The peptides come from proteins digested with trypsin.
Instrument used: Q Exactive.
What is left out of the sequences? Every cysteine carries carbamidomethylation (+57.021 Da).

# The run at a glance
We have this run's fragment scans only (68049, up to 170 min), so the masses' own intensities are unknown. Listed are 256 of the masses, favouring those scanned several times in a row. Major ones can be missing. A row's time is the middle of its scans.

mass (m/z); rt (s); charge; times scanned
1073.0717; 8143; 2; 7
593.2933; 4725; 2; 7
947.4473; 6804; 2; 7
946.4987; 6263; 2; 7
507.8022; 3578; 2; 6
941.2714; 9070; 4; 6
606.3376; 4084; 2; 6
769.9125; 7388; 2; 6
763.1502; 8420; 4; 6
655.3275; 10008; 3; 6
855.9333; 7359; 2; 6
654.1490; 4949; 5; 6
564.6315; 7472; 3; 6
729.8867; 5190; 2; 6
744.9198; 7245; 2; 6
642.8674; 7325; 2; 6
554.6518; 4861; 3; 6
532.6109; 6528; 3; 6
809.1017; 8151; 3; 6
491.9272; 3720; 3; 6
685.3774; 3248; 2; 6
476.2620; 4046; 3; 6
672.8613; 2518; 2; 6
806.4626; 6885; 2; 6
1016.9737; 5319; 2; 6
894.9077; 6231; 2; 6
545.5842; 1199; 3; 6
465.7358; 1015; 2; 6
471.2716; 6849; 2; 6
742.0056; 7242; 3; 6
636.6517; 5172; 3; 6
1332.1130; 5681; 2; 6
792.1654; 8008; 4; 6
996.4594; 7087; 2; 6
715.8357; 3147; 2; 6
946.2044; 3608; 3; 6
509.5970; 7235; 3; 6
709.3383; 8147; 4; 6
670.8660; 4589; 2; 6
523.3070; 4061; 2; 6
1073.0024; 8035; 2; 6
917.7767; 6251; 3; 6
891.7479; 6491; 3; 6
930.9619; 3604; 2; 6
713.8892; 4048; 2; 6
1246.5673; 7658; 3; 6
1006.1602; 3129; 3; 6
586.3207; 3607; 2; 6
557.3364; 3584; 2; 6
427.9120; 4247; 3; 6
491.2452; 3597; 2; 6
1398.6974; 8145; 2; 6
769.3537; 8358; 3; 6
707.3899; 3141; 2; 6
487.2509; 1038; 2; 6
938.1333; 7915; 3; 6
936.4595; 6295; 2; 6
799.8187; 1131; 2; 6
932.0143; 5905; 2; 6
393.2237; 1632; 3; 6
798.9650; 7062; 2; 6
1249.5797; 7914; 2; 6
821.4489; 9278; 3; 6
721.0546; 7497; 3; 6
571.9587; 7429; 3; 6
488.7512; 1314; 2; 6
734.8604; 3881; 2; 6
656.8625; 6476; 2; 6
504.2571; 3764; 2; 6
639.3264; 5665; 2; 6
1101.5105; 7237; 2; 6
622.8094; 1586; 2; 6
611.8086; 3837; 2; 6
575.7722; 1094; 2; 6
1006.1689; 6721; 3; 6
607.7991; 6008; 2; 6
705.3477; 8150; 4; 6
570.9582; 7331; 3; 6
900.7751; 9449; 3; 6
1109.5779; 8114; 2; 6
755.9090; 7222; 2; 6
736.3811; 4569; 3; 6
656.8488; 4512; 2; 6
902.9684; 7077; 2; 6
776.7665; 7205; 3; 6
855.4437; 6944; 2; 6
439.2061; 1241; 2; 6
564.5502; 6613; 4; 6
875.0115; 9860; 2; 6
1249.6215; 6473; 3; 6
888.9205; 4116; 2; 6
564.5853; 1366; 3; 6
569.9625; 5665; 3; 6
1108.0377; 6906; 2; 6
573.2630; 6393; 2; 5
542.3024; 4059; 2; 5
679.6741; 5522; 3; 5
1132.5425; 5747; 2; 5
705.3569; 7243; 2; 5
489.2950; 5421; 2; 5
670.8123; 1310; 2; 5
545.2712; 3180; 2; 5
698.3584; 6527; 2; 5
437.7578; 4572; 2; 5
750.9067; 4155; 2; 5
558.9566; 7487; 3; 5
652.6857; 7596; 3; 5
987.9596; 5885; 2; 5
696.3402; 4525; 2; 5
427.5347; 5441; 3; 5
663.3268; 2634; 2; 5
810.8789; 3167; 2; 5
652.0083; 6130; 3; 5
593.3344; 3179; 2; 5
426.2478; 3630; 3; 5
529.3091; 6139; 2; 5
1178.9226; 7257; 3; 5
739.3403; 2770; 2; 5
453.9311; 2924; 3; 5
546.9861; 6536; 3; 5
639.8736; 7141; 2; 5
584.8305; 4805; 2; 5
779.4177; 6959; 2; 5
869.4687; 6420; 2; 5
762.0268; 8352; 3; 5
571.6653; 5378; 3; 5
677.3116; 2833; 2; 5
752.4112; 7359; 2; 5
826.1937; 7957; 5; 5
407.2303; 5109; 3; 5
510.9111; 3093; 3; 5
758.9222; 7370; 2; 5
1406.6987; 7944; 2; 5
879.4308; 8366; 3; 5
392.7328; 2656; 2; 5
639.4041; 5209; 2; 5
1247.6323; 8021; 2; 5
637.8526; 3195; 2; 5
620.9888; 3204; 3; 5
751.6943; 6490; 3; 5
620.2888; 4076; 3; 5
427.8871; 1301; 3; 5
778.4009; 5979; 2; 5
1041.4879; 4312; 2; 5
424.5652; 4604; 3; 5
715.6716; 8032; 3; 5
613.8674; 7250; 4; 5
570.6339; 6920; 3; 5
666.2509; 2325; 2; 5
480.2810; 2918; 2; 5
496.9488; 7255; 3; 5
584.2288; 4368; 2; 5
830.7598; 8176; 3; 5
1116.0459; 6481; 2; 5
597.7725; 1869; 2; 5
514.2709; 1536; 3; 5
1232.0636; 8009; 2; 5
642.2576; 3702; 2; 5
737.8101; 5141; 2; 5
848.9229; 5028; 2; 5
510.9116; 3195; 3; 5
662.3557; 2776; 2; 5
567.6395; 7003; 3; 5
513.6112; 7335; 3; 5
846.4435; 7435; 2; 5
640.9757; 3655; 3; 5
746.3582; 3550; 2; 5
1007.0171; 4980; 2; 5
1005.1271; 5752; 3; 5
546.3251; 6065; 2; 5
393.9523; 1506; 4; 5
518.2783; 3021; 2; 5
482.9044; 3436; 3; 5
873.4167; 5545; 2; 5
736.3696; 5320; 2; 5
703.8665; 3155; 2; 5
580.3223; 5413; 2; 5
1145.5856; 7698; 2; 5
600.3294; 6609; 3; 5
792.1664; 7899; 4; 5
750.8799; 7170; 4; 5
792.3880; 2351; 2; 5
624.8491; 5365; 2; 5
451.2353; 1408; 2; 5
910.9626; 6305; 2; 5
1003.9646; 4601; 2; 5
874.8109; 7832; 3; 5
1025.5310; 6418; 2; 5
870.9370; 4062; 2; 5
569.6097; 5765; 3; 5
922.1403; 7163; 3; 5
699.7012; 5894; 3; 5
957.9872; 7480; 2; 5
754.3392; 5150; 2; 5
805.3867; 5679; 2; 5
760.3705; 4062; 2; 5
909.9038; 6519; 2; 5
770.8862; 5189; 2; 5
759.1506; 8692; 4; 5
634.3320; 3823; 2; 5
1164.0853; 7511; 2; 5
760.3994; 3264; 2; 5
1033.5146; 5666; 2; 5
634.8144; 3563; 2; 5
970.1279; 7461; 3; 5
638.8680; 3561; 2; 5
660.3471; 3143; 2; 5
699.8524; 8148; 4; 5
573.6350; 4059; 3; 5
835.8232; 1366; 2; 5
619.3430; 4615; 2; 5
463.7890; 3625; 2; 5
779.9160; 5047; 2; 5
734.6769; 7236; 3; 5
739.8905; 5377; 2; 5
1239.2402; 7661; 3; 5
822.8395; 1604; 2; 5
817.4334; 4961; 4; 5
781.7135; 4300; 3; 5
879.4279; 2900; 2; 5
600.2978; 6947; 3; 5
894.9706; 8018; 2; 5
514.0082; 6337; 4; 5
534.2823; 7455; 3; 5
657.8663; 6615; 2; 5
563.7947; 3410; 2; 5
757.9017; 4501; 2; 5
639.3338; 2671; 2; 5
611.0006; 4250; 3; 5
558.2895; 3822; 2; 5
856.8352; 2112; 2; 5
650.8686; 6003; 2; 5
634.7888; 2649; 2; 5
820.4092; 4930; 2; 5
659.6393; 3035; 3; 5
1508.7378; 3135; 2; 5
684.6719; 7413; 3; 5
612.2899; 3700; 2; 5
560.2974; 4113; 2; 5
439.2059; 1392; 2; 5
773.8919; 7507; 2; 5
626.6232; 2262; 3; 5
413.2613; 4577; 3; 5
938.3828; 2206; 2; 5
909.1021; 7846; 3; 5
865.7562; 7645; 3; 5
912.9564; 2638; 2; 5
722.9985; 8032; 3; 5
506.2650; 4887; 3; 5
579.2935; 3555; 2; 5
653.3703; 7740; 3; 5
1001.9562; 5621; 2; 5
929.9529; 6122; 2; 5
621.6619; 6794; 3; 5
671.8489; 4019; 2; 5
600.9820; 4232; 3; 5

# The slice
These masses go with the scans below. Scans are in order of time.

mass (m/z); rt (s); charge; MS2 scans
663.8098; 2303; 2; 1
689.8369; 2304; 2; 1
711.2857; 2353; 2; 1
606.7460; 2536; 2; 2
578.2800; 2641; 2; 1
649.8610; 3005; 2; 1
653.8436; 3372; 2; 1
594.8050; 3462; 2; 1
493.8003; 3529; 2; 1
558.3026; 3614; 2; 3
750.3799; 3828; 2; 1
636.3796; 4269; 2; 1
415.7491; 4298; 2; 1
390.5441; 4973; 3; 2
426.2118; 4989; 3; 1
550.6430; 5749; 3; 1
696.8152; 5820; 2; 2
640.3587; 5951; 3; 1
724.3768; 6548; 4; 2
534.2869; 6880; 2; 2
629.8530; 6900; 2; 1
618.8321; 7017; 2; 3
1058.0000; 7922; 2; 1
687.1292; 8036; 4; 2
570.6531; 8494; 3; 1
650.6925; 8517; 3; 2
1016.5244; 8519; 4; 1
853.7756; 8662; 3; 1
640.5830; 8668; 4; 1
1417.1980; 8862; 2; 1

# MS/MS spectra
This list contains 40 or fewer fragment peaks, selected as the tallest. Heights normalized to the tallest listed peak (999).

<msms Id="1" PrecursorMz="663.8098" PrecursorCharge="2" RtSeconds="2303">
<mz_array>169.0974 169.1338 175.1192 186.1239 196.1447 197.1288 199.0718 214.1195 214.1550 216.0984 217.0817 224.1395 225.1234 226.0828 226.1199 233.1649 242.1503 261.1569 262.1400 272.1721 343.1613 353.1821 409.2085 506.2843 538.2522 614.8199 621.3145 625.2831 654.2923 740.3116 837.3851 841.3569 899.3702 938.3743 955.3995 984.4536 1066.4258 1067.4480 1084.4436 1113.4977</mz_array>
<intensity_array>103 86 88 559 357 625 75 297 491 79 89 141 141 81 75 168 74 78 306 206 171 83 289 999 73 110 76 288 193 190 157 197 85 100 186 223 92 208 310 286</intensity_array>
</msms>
Ion assignments:
175.1192  y1
186.1239  a2
214.1195  b2
272.1721  y2
343.1613  b3
506.2843  y4
621.3145  y5
837.3851  y7
984.4536  y8
1113.4977  y9
Peptide call: NVEFTDDPHPR
Probability: 0.99
Other possibilities: none

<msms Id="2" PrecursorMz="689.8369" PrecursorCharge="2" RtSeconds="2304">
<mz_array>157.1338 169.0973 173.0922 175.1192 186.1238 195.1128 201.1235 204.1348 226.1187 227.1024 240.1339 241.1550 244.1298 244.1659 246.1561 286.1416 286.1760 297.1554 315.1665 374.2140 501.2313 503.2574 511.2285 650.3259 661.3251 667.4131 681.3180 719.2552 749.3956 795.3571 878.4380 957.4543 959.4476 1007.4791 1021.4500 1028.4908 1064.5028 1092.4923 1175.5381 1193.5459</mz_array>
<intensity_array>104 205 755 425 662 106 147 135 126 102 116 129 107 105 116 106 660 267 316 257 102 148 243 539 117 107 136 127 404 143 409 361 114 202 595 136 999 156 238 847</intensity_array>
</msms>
Ion assignments:
169.0973  b2-NH3
175.1192  y1
186.1238  b2
246.1561  y2
297.1554  b3-H2O
315.1665  b3
374.2140  y3
501.2313  b5
503.2574  y4
650.3259  y5
661.3251  y11 2+
681.3180  prec-NH3 2+
749.3956  y6
878.4380  y7
1007.4791  y8
1064.5028  y9
1175.5381  y10-H2O
1193.5459  y10
Peptide call: GKEGEEVFEQAR
Probability: 0.99
Other possibilities: none

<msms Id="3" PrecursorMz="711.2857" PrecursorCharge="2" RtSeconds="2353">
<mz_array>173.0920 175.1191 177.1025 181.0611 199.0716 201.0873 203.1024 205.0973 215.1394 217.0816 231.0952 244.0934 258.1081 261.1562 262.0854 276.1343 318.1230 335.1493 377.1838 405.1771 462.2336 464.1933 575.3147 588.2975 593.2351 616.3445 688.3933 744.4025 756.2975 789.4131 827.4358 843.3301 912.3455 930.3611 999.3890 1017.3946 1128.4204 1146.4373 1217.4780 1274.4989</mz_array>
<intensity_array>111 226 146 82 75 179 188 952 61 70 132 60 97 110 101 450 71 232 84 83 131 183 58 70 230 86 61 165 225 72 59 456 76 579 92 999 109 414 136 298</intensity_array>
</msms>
Ion assignments:
173.0920  int(AE-CO)
175.1191  y1
177.1025  a2
199.0716  int(ES-H2O)
201.0873  int(AE)
205.0973  b2
217.0816  int(ES)
258.1081  int(GAE)
276.1343  b3
318.1230  y2-NH3
335.1493  y2
377.1838  a4
405.1771  b4
464.1933  y3
593.2351  y4
756.2975  y5
843.3301  y6
912.3455  y7-H2O
930.3611  y7
999.3890  y8-H2O
1017.3946  y8
1128.4204  y9-H2O
1146.4373  y9
1217.4780  y10
1274.4989  y11
Peptide call: FGAESSSYEECR
Probability: 0.99
Other possibilities: none

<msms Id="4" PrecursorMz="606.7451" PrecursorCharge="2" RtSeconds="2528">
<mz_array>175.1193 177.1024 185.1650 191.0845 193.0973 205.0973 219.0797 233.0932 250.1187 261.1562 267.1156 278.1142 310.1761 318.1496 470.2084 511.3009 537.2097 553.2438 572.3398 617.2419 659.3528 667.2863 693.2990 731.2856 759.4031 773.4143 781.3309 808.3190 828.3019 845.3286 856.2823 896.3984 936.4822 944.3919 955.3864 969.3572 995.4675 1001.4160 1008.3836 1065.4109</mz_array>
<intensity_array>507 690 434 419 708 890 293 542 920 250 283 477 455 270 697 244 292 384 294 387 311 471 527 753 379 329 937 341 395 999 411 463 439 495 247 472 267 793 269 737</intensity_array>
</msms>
Ion assignments:
177.1024  a2
205.0973  b2
310.1761  y2
470.2084  y3
553.2438  y4-CH4SO
617.2419  y4
667.2863  y5-CH4SO
731.2856  y5
781.3309  y6-CH4SO
828.3019  y6-NH3
845.3286  y6
944.3919  y7-CH4SO
1001.4160  y8-CH4SO
1008.3836  y7
1065.4109  y8
Peptide call: FGYNNM(ox)CYK
Probability: 0.99
Other possibilities: none

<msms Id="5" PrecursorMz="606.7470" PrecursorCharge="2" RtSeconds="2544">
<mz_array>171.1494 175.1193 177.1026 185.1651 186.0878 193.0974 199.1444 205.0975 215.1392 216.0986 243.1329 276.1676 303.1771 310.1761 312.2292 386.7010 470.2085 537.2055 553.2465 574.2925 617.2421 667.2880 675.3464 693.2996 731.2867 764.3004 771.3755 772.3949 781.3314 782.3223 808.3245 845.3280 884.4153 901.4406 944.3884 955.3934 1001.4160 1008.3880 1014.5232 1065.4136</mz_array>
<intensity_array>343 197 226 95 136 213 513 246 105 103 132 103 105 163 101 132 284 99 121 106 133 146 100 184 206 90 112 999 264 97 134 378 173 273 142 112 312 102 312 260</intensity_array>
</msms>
The same precursor as scan 4 and at about the same time. Shared peaks include scan 4's b2, y2, y3, y4, y5, y6, y7 and y8.
Ion assignments:
177.1026  a2
205.0975  b2
310.1761  y2
470.2085  y3
553.2465  y4-CH4SO
617.2421  y4
667.2880  y5-CH4SO
731.2867  y5
781.3314  y6-CH4SO
845.3280  y6
944.3884  y7-CH4SO
1001.4160  y8-CH4SO
1008.3880  y7
1065.4136  y8
Peptide call: FGYNNM(ox)CYK
Probability: 0.99
Other possibilities: none

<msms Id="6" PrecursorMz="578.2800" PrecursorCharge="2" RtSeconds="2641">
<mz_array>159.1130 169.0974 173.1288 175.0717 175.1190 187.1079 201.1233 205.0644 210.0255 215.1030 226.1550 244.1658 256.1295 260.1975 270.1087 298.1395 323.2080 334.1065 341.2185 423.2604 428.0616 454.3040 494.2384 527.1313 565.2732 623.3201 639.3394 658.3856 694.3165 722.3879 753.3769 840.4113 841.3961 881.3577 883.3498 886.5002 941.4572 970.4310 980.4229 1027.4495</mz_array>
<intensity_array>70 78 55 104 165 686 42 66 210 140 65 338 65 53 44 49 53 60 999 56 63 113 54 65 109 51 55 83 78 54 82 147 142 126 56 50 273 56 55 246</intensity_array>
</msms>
Ion assignments:
169.0974  b2-NH3
175.1190  y1
298.1395  b3-NH3
494.2384  y4
565.2732  y5
694.3165  y6
970.4310  y8
1027.4495  y9
Peptide call: KGEFEAGFDR
Probability: 0.99
Other possibilities: none

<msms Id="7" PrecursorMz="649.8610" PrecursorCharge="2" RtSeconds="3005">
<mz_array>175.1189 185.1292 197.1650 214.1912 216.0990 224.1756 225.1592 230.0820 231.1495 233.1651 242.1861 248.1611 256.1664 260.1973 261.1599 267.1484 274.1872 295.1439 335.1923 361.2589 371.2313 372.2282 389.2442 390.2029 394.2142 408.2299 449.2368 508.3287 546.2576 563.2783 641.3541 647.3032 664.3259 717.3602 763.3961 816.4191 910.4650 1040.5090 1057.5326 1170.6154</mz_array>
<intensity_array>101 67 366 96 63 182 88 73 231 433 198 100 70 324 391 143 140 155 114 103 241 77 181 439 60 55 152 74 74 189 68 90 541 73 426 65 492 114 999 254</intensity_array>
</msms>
Ion assignments:
214.1912  a2
216.0990  int(TN)
224.1756  b2-H2O
225.1592  b2-NH3
233.1651  int(IF-CO)
242.1861  b2
248.1611  y2
261.1599  int(IF)
267.1484  int(FF-CO)
295.1439  int(FF)
335.1923  y3
361.2589  a3
372.2282  b3-NH3
394.2142  int(FFV)
408.2299  int(IFF)
449.2368  y4
546.2576  y5-NH3
563.2783  y5
647.3032  y6-NH3
664.3259  y6
763.3961  y7
910.4650  y8
1040.5090  y9-NH3
1057.5326  y9
1170.6154  y10
Peptide call: KIFFVTNNSTK
Probability: 0.99
Other possibilities: none

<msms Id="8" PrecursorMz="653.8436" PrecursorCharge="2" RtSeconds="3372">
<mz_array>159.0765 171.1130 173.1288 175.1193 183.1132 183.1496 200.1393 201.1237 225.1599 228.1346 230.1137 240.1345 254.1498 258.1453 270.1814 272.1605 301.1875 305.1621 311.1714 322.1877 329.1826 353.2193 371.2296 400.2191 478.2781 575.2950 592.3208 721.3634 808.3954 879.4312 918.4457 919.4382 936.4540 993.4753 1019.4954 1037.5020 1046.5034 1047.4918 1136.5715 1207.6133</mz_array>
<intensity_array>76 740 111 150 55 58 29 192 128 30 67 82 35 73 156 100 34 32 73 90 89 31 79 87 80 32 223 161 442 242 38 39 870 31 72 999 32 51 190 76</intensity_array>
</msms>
Ion assignments:
159.0765  int(TG)
171.1130  b2
173.1288  int(VT-CO)
175.1193  y1
183.1132  int(VT-H2O)
201.1237  int(VT)
230.1137  int(TGA)
240.1345  int(VTG-H2O)
254.1498  int(AVT-H2O)
258.1453  int(VTG)
270.1814  b3
272.1605  int(AVT)
305.1621  y2-NH3
322.1877  y2
329.1826  int(AVTG)
353.2193  b4-H2O
371.2296  b4
478.2781  y4
575.2950  y5-NH3
592.3208  y5
721.3634  y6
808.3954  y7
879.4312  y8
918.4457  y9-H2O
936.4540  y9
1019.4954  y10-H2O
1037.5020  y10
1136.5715  y11
1207.6133  y12
Peptide call: VAVTGASENGVFR
Probability: 0.99
Other possibilities: none

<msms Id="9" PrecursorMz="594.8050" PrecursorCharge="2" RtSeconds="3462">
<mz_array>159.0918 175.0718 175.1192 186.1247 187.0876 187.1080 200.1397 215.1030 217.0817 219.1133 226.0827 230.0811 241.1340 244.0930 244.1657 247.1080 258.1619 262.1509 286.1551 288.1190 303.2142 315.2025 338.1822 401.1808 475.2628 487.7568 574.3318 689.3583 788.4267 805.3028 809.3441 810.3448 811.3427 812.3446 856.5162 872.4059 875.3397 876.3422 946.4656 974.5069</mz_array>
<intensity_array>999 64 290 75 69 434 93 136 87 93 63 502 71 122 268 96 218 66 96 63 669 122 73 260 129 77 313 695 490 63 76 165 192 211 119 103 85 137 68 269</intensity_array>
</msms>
Ion assignments:
159.0918  immonium W
175.1192  y1
187.1080  a2
215.1030  b2
258.1619  int(VW-CO)
286.1551  int(VW)
303.2142  y2
401.1808  b3
475.2628  y4
487.7568  y8 2+
574.3318  y5
689.3583  y6
788.4267  y7
974.5069  y8
Peptide call: DVWVDVGDKR
Probability: 0.99
Other possibilities: none

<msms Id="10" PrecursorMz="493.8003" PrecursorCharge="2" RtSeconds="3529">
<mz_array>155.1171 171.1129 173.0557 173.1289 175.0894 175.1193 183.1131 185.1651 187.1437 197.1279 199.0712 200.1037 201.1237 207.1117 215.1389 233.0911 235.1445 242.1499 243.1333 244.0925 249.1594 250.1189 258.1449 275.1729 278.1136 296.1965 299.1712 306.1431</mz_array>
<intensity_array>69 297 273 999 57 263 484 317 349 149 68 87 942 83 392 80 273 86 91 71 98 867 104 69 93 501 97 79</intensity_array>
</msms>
Ion assignments: nothing assigned
Peptide call: not identified

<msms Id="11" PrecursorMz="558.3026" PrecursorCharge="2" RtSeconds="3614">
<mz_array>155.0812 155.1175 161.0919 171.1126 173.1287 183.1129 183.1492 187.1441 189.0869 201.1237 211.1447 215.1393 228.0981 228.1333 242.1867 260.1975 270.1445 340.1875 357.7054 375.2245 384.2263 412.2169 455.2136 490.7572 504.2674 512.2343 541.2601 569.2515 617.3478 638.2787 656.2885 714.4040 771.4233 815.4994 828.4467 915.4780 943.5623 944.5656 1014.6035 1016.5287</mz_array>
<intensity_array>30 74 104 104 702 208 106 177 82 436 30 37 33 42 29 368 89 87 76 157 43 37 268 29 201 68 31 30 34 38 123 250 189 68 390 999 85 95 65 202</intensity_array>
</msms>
Ion assignments:
155.0812  int(GP)
161.0919  int(TS-CO)
173.1287  a2
183.1129  b2-H2O
189.0869  int(TS)
201.1237  b2
242.1867  y2-H2O
260.1975  y2
270.1445  b3-H2O
340.1875  int(PVE(me))
357.7054  y6 2+
375.2245  y3
455.2136  int(PVE(me)D)
617.3478  y5
714.4040  y6
771.4233  y7
828.4467  y8
915.4780  y9
1016.5287  y10
Peptide call: VTSGGPVE(me)DLK
Probability: 0.45
Other possibilities: anything else 0.55

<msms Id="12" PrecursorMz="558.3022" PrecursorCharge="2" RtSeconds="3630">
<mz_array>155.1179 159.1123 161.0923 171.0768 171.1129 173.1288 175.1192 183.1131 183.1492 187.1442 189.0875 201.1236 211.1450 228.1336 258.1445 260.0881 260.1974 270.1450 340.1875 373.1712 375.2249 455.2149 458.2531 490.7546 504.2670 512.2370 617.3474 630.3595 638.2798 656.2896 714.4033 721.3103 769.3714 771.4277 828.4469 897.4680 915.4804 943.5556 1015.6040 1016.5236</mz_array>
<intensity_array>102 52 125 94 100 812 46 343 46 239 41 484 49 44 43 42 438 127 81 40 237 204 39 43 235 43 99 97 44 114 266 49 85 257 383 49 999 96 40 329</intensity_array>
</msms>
Ion assignments:
161.0923  int(TS-CO)
171.0768  int(TS-H2O)
173.1288  a2
183.1131  b2-H2O
189.0875  int(TS)
201.1236  b2
260.1974  y2
270.1450  b3-H2O
340.1875  int(PVE(me))
375.2249  y3
455.2149  int(PVE(me)D)
617.3474  y5
714.4033  y6
771.4277  y7
828.4469  y8
897.4680  y9-H2O
915.4804  y9
1016.5236  y10
Peptide call: VTSGGPVE(me)DLK
Probability: 0.50
Other possibilities: anything else 0.50

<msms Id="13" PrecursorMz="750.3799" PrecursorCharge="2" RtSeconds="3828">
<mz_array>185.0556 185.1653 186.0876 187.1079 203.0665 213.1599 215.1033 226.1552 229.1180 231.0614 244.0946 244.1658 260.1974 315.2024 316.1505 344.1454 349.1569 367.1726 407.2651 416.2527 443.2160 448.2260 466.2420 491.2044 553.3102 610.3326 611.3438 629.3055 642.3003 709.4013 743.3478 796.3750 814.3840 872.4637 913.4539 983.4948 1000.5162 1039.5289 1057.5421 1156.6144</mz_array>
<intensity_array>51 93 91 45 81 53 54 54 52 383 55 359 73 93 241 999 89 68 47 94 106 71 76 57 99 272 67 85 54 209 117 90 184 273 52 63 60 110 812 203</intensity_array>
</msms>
Ion assignments:
185.1653  int(LV-CO)
186.0876  int(GQ)
203.0665  a2
213.1599  int(LV)
226.1552  y2-H2O
229.1180  int(DL)
231.0614  b2
244.1658  y2
315.2024  y3
316.1505  a3
344.1454  b3
367.1726  int(GHTA)
416.2527  y4
443.2160  b4
553.3102  y5
610.3326  y6
709.4013  y7
872.4637  y8
983.4948  y9-NH3
1000.5162  y9
1039.5289  y10-H2O
1057.5421  y10
1156.6144  y11
Peptide call: DDLVGQYVGHTAPK
Probability: 0.99
Other possibilities: none

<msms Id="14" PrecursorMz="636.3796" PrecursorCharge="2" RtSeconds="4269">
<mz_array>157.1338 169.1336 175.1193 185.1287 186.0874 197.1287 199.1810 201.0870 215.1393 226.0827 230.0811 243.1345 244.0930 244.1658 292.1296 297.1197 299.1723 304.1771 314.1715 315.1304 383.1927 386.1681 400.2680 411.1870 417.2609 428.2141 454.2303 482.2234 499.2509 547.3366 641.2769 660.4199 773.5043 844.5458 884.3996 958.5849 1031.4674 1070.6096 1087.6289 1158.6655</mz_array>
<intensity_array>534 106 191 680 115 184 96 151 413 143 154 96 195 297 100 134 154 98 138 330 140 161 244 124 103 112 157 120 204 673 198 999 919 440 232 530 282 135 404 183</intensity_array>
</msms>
Ion assignments:
157.1338  a2
185.1287  b2
186.0874  int(NA)
201.0870  int(AE)
226.0827  int(EN-H2O)
244.0930  int(EN)
244.1658  y2
297.1197  int(AEN-H2O)
299.1723  int(NAL)
304.1771  int(FR)
314.1715  b3
315.1304  int(AEN)
386.1681  int(AENA)
400.2680  y3
411.1870  b4-NH3
417.2609  int(LFR)
428.2141  b4
482.2234  b5-NH3
499.2509  b5
547.3366  y4
660.4199  y5
773.5043  y6
844.5458  y7
958.5849  y8
1070.6096  y9-NH3
1087.6289  y9
1158.6655  y10
Peptide call: LAENALLFRPK
Probability: 0.99
Other possibilities: none

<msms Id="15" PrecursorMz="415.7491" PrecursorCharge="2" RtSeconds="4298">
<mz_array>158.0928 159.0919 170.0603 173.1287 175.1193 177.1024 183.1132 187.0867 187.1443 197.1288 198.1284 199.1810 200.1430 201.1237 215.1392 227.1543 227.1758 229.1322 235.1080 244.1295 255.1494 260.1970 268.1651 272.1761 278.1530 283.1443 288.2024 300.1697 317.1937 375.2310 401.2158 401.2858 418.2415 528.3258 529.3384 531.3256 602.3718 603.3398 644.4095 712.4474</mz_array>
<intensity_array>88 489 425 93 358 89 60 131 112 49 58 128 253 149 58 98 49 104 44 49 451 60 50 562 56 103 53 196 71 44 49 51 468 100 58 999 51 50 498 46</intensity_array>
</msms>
Ion assignments:
158.0928  y1-NH3
159.0919  immonium W
175.1193  y1
187.1443  int(IT-CO)
197.1288  int(IT-H2O)
199.1810  int(LI-CO)
215.1392  int(IT)
227.1758  int(LI)
229.1322  y2-NH3
244.1295  int(TAA)
272.1761  a2
300.1697  b2
317.1937  y3
401.2158  y4-NH3
418.2415  y4
531.3256  y5
644.4095  y6
Peptide call: WLITAAR
Probability: 0.50
Other possibilities: WIITAAR 0.50

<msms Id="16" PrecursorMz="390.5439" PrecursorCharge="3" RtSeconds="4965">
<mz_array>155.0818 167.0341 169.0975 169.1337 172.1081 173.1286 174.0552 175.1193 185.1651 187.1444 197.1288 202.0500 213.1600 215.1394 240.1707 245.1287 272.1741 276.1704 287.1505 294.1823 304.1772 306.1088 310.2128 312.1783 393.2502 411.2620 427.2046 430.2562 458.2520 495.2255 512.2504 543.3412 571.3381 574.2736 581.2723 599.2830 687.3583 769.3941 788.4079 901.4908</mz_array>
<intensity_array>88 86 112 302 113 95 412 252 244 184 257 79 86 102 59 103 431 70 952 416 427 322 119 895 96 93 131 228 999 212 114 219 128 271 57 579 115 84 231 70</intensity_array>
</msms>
Ion assignments:
155.0818  int(PG)
276.1704  y2-H2O
287.1505  b2-NH3
294.1823  y2
304.1772  b2
306.1088  int(SW(diox))
430.2562  a4
458.2520  b4
495.2255  y3-NH3
512.2504  y3
543.3412  a5
571.3381  b5
581.2723  y4-H2O
599.2830  y4
769.3941  y6
Peptide call: FRPGLSW(diox)FK
Probability: 0.90
Other possibilities: none

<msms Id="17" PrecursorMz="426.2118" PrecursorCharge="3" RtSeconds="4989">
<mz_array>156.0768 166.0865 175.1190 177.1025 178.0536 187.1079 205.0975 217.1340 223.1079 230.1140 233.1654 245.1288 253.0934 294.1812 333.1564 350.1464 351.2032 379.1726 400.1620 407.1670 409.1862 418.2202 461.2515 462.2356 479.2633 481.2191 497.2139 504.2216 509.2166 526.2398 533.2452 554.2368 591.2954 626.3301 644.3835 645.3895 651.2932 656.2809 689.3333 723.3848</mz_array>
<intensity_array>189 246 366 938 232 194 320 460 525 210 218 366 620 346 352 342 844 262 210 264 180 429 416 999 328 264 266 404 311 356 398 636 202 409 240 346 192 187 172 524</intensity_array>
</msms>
Ion assignments:
294.1812  y2
333.1564  int(FQG)
350.1464  int(PDH)
351.2032  y3
379.1726  a4
400.1620  int(DHF)
407.1670  b4
461.2515  y4-H2O
462.2356  y4-NH3
479.2633  y4
497.2139  int(PDHF)
526.2398  a5
554.2368  b5
626.3301  y5
651.2932  b6
723.3848  y6
Peptide call: GPDHFPFQGFK
Probability: 0.99
Other possibilities: none

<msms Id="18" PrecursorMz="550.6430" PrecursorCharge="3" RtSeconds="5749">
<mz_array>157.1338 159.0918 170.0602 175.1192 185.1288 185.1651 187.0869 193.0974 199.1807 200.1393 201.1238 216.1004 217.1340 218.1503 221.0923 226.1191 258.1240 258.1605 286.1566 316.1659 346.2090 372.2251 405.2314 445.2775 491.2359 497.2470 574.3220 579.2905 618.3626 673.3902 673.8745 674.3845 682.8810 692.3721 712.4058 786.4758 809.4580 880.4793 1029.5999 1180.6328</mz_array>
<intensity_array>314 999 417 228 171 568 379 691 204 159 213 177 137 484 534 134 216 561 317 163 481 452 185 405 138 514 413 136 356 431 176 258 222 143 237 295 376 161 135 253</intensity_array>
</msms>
Ion assignments: nothing assigned
Peptide call: no peptide assigned

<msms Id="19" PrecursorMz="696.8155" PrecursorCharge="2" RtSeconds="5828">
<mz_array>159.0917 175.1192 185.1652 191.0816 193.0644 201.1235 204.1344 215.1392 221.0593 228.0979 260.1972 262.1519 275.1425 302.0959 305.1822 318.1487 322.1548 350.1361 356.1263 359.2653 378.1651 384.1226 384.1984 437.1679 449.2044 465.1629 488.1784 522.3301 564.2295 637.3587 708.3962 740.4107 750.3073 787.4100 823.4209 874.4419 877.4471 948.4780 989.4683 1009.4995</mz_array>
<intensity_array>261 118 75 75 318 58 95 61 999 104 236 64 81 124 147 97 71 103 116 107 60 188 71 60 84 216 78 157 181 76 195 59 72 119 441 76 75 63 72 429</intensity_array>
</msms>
Ion assignments:
159.0917  immonium W
193.0644  a2
221.0593  b2
260.1972  y2
302.0959  int(DAD)
350.1361  int(ADY)
356.1263  a3
359.2653  y3
378.1651  int(DYV)
384.1226  b3
449.2044  int(ADYV)
465.1629  int(DADY)
488.1784  int(WDAD)
522.3301  y4
637.3587  y5
708.3962  y6
823.4209  y7
1009.4995  y8
Peptide call: M(diox)GYWDADYVIK
Probability: 0.90
Other possibilities: none

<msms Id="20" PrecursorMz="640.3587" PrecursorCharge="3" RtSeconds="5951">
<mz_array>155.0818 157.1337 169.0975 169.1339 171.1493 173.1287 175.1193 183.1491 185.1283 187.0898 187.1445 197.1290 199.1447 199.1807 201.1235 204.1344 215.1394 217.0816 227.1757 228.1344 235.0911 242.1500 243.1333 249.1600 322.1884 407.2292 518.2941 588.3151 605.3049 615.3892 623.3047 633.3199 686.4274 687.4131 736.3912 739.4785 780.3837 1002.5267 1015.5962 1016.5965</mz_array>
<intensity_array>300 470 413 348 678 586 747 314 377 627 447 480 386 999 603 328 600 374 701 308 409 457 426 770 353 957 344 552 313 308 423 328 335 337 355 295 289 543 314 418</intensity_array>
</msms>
Ion assignments:
199.1807  a2
227.1757  b2
407.2292  y3
605.3049  y5-H2O
623.3047  y5
736.3912  y6
Peptide call: LLLQVQATSTQITDPYK
Probability: 0.80
Other possibilities: anything else 0.20

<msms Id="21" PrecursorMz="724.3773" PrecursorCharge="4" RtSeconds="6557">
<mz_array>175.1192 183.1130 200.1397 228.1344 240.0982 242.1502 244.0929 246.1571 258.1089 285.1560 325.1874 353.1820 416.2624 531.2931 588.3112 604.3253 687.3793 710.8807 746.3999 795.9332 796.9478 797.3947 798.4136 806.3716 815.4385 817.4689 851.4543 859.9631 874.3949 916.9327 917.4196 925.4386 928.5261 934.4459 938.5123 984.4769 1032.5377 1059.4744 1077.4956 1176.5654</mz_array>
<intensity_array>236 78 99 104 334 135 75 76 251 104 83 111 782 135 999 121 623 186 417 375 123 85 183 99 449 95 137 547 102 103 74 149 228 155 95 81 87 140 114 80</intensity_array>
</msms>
Ion assignments: nothing assigned
Peptide call: unassigned

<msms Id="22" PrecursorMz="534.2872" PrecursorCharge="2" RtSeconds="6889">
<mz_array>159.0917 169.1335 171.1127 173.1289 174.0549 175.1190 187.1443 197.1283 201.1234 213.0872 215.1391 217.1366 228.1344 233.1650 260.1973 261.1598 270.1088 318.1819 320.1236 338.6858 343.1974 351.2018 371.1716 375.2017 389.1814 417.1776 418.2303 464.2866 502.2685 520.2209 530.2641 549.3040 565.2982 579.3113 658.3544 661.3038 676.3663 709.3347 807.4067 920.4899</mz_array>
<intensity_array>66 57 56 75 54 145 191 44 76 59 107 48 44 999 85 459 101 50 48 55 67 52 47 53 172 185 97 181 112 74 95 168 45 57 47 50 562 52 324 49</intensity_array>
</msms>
Ion assignments:
213.0872  int(PD)
233.1650  a2
260.1973  y2
261.1598  b2
270.1088  int(PDG)
318.1819  int(GFL)
320.1236  int(DGF)
338.6858  y6 2+
417.1776  int(PDGF)
464.2866  y4
530.2641  int(PDGFL)
579.3113  y5
658.3544  y6-H2O
661.3038  b6
676.3663  y6
807.4067  y7
920.4899  y8
Peptide call: FLMPDGFLK
Probability: 0.99
Other possibilities: none

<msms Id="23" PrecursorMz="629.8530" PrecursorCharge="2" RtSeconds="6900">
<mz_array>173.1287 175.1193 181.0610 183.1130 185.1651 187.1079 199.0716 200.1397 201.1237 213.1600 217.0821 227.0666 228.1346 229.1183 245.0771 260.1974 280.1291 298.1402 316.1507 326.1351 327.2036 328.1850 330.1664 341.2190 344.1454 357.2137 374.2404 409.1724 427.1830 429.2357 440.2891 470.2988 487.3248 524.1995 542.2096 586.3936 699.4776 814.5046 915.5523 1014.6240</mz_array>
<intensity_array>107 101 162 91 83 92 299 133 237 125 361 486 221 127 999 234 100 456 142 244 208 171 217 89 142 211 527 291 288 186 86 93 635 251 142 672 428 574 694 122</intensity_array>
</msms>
Ion assignments:
173.1287  int(VT-CO)
183.1130  int(VT-H2O)
185.1651  int(IV-CO)
200.1397  int(LN-CO)
201.1237  int(VT)
213.1600  int(IV)
217.0821  a2
227.0666  b2-H2O
228.1346  int(LN)
229.1183  int(DI)
245.0771  b2
260.1974  y2
316.1507  a3
326.1351  b3-H2O
327.2036  int(VLN)
328.1850  int(DIV)
330.1664  int(TDI)
341.2190  int(LNL)
344.1454  b3
357.2137  y3-NH3
374.2404  y3
427.1830  b4-H2O
429.2357  int(VTDI)
440.2891  int(IVLN)
470.2988  y4-NH3
487.3248  y4
542.2096  b5-H2O
586.3936  y5
699.4776  y6
814.5046  y7
915.5523  y8
1014.6240  y9
Peptide call: EDVTDIVLNLK
Probability: 0.99
Other possibilities: none

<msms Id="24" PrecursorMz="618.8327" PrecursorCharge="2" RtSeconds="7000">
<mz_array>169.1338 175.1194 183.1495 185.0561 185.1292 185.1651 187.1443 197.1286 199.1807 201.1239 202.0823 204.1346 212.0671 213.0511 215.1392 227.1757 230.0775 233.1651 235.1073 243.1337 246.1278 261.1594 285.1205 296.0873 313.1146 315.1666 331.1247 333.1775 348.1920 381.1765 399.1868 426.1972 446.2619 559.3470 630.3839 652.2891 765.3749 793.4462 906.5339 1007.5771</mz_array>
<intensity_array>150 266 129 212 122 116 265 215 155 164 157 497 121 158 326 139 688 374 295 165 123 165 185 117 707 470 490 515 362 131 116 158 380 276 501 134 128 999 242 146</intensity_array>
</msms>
Ion assignments:
185.1292  int(AL)
187.1443  int(TL-CO)
197.1286  int(TL-H2O)
199.1807  int(LI-CO)
202.0823  a2
204.1346  y2
212.0671  b2-H2O
213.0511  b2-NH3
215.1392  int(TL)
227.1757  int(LI)
230.0775  b2
235.1073  int(YA)
243.1337  int(IE)
313.1146  b3-H2O
315.1666  y3-H2O
331.1247  b3
333.1775  y3
348.1920  int(LYA)
426.1972  b4-H2O
446.2619  y4
559.3470  y5
630.3839  y6
793.4462  y7
906.5339  y8
1007.5771  y9
Peptide call: DNTLYALIEGK
Probability: 0.99
Other possibilities: none

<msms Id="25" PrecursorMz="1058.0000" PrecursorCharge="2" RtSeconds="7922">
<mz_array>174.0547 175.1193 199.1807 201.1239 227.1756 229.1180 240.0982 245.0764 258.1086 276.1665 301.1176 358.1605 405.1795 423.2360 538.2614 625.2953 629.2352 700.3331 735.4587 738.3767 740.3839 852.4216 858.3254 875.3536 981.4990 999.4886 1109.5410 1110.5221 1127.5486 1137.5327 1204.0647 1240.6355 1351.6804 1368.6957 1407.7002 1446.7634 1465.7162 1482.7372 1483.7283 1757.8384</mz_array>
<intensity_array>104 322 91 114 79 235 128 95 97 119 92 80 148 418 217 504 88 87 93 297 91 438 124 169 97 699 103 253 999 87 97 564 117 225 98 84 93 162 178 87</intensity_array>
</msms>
Ion assignments:
175.1193  y1
201.1239  a2
229.1180  b2
245.0764  int(DE)
276.1665  y2
358.1605  b3
423.2360  y3
538.2614  y4
625.2953  y5
738.3767  y6
852.4216  y7
858.3254  b7-NH3
875.3536  b7
999.4886  y8
1109.5410  y9-H2O
1110.5221  y9-NH3
1127.5486  y9
1240.6355  y10
1368.6957  y11
1465.7162  y12-NH3
1482.7372  y12
1483.7283  y12 isotope
1757.8384  y14
Peptide call: LDEGW(diox)NQIQFNLSDFTR
Probability: 0.90
Other possibilities: none

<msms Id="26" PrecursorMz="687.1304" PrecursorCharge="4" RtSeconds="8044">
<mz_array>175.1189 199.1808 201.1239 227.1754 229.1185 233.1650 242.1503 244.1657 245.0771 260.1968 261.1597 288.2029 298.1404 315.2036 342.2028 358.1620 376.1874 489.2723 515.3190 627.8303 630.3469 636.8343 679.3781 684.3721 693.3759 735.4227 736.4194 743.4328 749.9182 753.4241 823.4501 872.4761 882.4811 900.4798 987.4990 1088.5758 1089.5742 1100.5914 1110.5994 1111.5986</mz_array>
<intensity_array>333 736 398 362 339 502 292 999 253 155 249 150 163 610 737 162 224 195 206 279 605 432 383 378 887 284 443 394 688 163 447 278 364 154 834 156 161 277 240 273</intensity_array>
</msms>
Ion assignments:
199.1808  int(II-CO)
201.1239  int(SI)
227.1754  int(II)
229.1185  int(ID)
233.1650  int(IF-CO)
244.1657  y2
245.0771  int(DE)
261.1597  int(IF)
315.2036  y3
358.1620  int(E(me)AE(me))
376.1874  int(FID)
489.2723  int(IFID)
515.3190  y5
627.8303  b12-H2O 2+
630.3469  y6
636.8343  b12 2+
684.3721  b13-H2O 2+
693.3759  b13 2+
743.4328  y7
749.9182  b14 2+
823.4501  b15 2+
872.4761  y8
987.4990  y9
1088.5758  b10
1089.5742  b10 isotope
1100.5914  y10
Peptide call: KAFAE(me)AE(me)KNAPSIIFIDEIDSIAPK
Probability: 0.20
Other possibilities: KAFAEAE(me)K(me)NAPSIIFIDEIDSIAPK 0.15; K(me)AFAE(me)AEKNAPSIIFIDEIDSIAPK 0.15; K(me)AFAEAE(me)KNAPSIIFIDEIDSIAPK 0.15; anything else 0.35

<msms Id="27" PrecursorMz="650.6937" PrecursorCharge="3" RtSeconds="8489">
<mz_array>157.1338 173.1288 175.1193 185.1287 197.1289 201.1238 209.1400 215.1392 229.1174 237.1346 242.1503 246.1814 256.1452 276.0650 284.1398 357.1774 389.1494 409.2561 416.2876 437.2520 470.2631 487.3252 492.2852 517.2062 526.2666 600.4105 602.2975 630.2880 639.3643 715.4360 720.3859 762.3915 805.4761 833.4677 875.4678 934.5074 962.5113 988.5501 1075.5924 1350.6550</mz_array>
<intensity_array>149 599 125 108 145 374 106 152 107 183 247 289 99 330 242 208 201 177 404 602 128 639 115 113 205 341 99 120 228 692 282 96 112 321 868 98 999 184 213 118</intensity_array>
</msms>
Ion assignments:
157.1338  int(IA-CO)
173.1288  a2
185.1287  int(IA)
201.1238  b2
209.1400  int(VH-CO)
229.1174  int(DI)
237.1346  int(VH)
242.1503  int(IAG)
246.1814  y2
256.1452  int(PW-CO)
276.0650  int(CD)
284.1398  int(PW)
357.1774  int(DIAG)
389.1494  int(ICD)
409.2561  a4
416.2876  y4
437.2520  b4
487.3252  y5
526.2666  int(PWLE)
600.4105  y6
715.4360  y7
720.3859  b6
805.4761  a7
833.4677  b7
875.4678  y8
962.5113  b8
988.5501  y9
1075.5924  b9
1350.6550  b11
Peptide call: SIVHPWLEICDIAGLVK
Probability: 0.99
Other possibilities: none

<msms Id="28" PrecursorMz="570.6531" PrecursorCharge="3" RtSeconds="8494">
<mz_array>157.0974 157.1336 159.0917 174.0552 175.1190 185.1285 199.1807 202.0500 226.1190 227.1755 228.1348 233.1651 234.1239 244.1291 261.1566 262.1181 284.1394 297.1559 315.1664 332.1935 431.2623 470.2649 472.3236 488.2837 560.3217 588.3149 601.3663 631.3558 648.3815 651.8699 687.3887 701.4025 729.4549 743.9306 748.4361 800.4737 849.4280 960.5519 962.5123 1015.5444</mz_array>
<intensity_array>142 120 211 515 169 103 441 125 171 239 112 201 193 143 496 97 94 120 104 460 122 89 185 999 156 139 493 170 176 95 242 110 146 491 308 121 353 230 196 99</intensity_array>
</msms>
Ion assignments:
157.0974  int(GV)
157.1336  int(LA-CO)
159.0917  immonium W
185.1285  int(LA)
228.1348  int(GVA)
234.1239  a2
244.1291  y2-NH3
261.1566  y2
262.1181  b2
315.1664  y3-NH3
332.1935  y3
431.2623  y4
488.2837  y5
560.3217  b5
601.3663  y6
631.3558  b6
748.4361  y7
849.4280  b7
962.5123  b8
Peptide call: NFKGLAW(diox)LFLGVANK
Probability: 0.90
Other possibilities: none

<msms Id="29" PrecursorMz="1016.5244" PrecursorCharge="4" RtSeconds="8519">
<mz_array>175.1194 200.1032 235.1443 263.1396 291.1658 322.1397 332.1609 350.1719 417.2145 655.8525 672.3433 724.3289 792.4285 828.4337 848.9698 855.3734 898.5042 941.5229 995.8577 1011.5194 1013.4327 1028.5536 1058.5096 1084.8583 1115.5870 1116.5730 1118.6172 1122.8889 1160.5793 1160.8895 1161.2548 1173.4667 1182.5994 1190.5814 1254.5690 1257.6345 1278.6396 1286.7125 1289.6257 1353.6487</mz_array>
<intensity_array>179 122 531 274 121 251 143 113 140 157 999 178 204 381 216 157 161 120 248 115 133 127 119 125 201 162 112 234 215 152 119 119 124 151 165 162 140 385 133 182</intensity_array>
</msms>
Ion assignments:
175.1194  y1
235.1443  a2
263.1396  b2
322.1397  int(SYA)
332.1609  b3-H2O
350.1719  b3
417.2145  y4
672.3433  y7
792.4285  b7-H2O
828.4337  y9
941.5229  y10
1011.5194  y11-NH3
1028.5536  y11
1115.5870  y12
1122.8889  y32 3+
1160.5793  y33 3+
1182.5994  y22 2+
1278.6396  y13
Peptide call: YVSYALLSGDSSVLEDRCLNGLKE(me)TYSSLGVPASGNAR
Probability: 0.05
Other possibilities: YVSYALLSGD(me)SSVLEDRCLNGLKETYSSLGVPASGNAR 0.05; YVSYALLSGDSSVLED(me)RCLNGLKETYSSLGVPASGNAR 0.05; YVSYALLSGDSSVLEDRCLNGLK(me)ETYSSLGVPASGNAR 0.05; anything else 0.80

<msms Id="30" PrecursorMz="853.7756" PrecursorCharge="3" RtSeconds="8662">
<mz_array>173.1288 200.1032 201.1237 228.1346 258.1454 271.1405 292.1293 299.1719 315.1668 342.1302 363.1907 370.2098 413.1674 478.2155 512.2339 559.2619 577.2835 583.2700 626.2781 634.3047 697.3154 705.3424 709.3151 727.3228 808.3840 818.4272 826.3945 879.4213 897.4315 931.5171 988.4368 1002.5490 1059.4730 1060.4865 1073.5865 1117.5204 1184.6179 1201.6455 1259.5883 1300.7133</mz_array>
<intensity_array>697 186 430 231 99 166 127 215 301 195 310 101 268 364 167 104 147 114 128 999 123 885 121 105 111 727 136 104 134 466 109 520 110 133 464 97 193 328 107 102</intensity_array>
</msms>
Ion assignments:
173.1288  a2
200.1032  int(QA)
201.1237  b2
228.1346  int(IN)
258.1454  y2-H2O
271.1405  int(QAA)
292.1293  int(AYG)
299.1719  int(AVQ)
315.1668  b3
342.1302  int(PDE)
363.1907  y3
370.2098  int(AAVQ)
413.1674  int(PDEA)
478.2155  y4
512.2339  int(PDEAV)
577.2835  y5
583.2700  int(PDEAVA)
634.3047  y6
705.3424  y7
709.3151  b7-H2O
727.3228  b7
808.3840  b8-H2O
818.4272  y8
826.3945  b8
879.4213  b9-H2O
897.4315  b9
931.5171  y9
1002.5490  y10
1060.4865  b10
1073.5865  y11
1117.5204  b11
1184.6179  y12-NH3
1201.6455  y12
1259.5883  b13
1300.7133  y13
Peptide call: SINPDEAVAYGAAVQAAILAGVDSEK
Probability: 0.99
Other possibilities: none

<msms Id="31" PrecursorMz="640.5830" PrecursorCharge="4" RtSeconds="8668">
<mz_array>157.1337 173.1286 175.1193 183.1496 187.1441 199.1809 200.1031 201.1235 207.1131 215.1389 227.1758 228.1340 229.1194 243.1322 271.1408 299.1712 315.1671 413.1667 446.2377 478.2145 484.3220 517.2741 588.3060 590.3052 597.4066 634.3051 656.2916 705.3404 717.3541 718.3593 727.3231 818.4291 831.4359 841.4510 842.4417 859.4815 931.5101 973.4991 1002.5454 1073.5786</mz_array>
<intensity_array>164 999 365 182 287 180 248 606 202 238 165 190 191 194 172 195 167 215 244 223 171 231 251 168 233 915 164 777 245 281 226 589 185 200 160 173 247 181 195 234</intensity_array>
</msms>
The same neutral mass as scan 30, at another charge and at about the same time. Recurring here: that scan's b7, y4, y6, y7, y8, y9, y10 and y11.
Ion assignments:
173.1286  a2
199.1809  int(IL-CO)
200.1031  int(QA)
201.1235  b2
227.1758  int(IL)
228.1340  int(IN)
271.1408  int(QAA)
299.1712  int(AVQ)
315.1671  b3
413.1667  int(PDEA)
478.2145  y4
634.3051  y6
656.2916  b6
705.3404  y7
727.3231  b7
818.4291  y8
931.5101  y9
1002.5454  y10
1073.5786  y11
Peptide call: SINPDEAVAYGAAVQAAILAGVDSEK
Probability: 0.90
Other possibilities: none

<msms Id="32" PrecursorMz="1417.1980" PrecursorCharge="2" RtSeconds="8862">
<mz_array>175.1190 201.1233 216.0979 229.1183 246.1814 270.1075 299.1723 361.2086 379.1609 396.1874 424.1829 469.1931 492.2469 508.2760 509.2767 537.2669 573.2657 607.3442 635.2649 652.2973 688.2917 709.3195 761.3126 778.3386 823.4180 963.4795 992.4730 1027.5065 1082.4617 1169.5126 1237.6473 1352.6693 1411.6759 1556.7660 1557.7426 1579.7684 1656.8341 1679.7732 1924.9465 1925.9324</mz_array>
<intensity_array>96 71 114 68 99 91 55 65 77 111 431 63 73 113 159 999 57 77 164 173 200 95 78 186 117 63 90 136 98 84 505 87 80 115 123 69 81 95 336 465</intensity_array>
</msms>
Ion assignments:
201.1233  int(SL)
216.0979  int(TN)
229.1183  int(LD)
246.1814  y2
270.1075  int(PGD)
361.2086  y3
396.1874  a4
424.1829  b4
508.2760  y4
537.2669  b5
573.2657  int(PGDVGF)
607.3442  y5
635.2649  b6-NH3
652.2973  b6
709.3195  b7
778.3386  b8-H2O
823.4180  y7
1027.5065  y9
1237.6473  y11
1352.6693  y12
1556.7660  y14
1924.9465  y18
Peptide call: (pyro)-QPTNLDGSLPGDVGFDPLGFSEVFDVK
Probability: 0.99
Other possibilities: none

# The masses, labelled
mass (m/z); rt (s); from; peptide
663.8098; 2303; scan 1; NVEFTDDPHPR
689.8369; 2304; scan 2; GKEGEEVFEQAR
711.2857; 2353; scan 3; FGAESSSYEECR
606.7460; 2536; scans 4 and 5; FGYNNM(ox)CYK
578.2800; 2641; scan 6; KGEFEAGFDR
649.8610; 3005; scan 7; KIFFVTNNSTK
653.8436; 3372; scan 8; VAVTGASENGVFR
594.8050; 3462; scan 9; DVWVDVGDKR
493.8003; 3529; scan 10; unlabelled
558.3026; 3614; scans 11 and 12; VTSGGPVE(me)DLK (uncertain)
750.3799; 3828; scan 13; DDLVGQYVGHTAPK
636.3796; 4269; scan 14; LAENALLFRPK
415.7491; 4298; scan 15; WLITAAR (I or L uncertain)
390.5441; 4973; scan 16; FRPGLSW(diox)FK
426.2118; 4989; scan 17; GPDHFPFQGFK
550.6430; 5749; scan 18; unlabelled
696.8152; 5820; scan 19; M(diox)GYWDADYVIK
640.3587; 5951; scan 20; LLLQVQATSTQITDPYK (uncertain)
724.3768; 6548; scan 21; unlabelled
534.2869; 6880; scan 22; FLMPDGFLK
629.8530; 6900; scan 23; EDVTDIVLNLK
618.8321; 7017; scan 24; DNTLYALIEGK
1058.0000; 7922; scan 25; LDEGW(diox)NQIQFNLSDFTR
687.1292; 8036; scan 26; KAFAE(me)AE(me)KNAPSIIFIDEIDSIAPK (only a guess)
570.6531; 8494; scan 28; NFKGLAW(diox)LFLGVANK
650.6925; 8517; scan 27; SIVHPWLEICDIAGLVK
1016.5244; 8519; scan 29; YVSYALLSGDSSVLEDRCLNGLKE(me)TYSSLGVPASGNAR (only a guess)
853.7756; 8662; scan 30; SINPDEAVAYGAAVQAAILAGVDSEK
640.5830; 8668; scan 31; SINPDEAVAYGAAVQAAILAGVDSEK
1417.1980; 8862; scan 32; (pyro)-QPTNLDGSLPGDVGFDPLGFSEVFDVK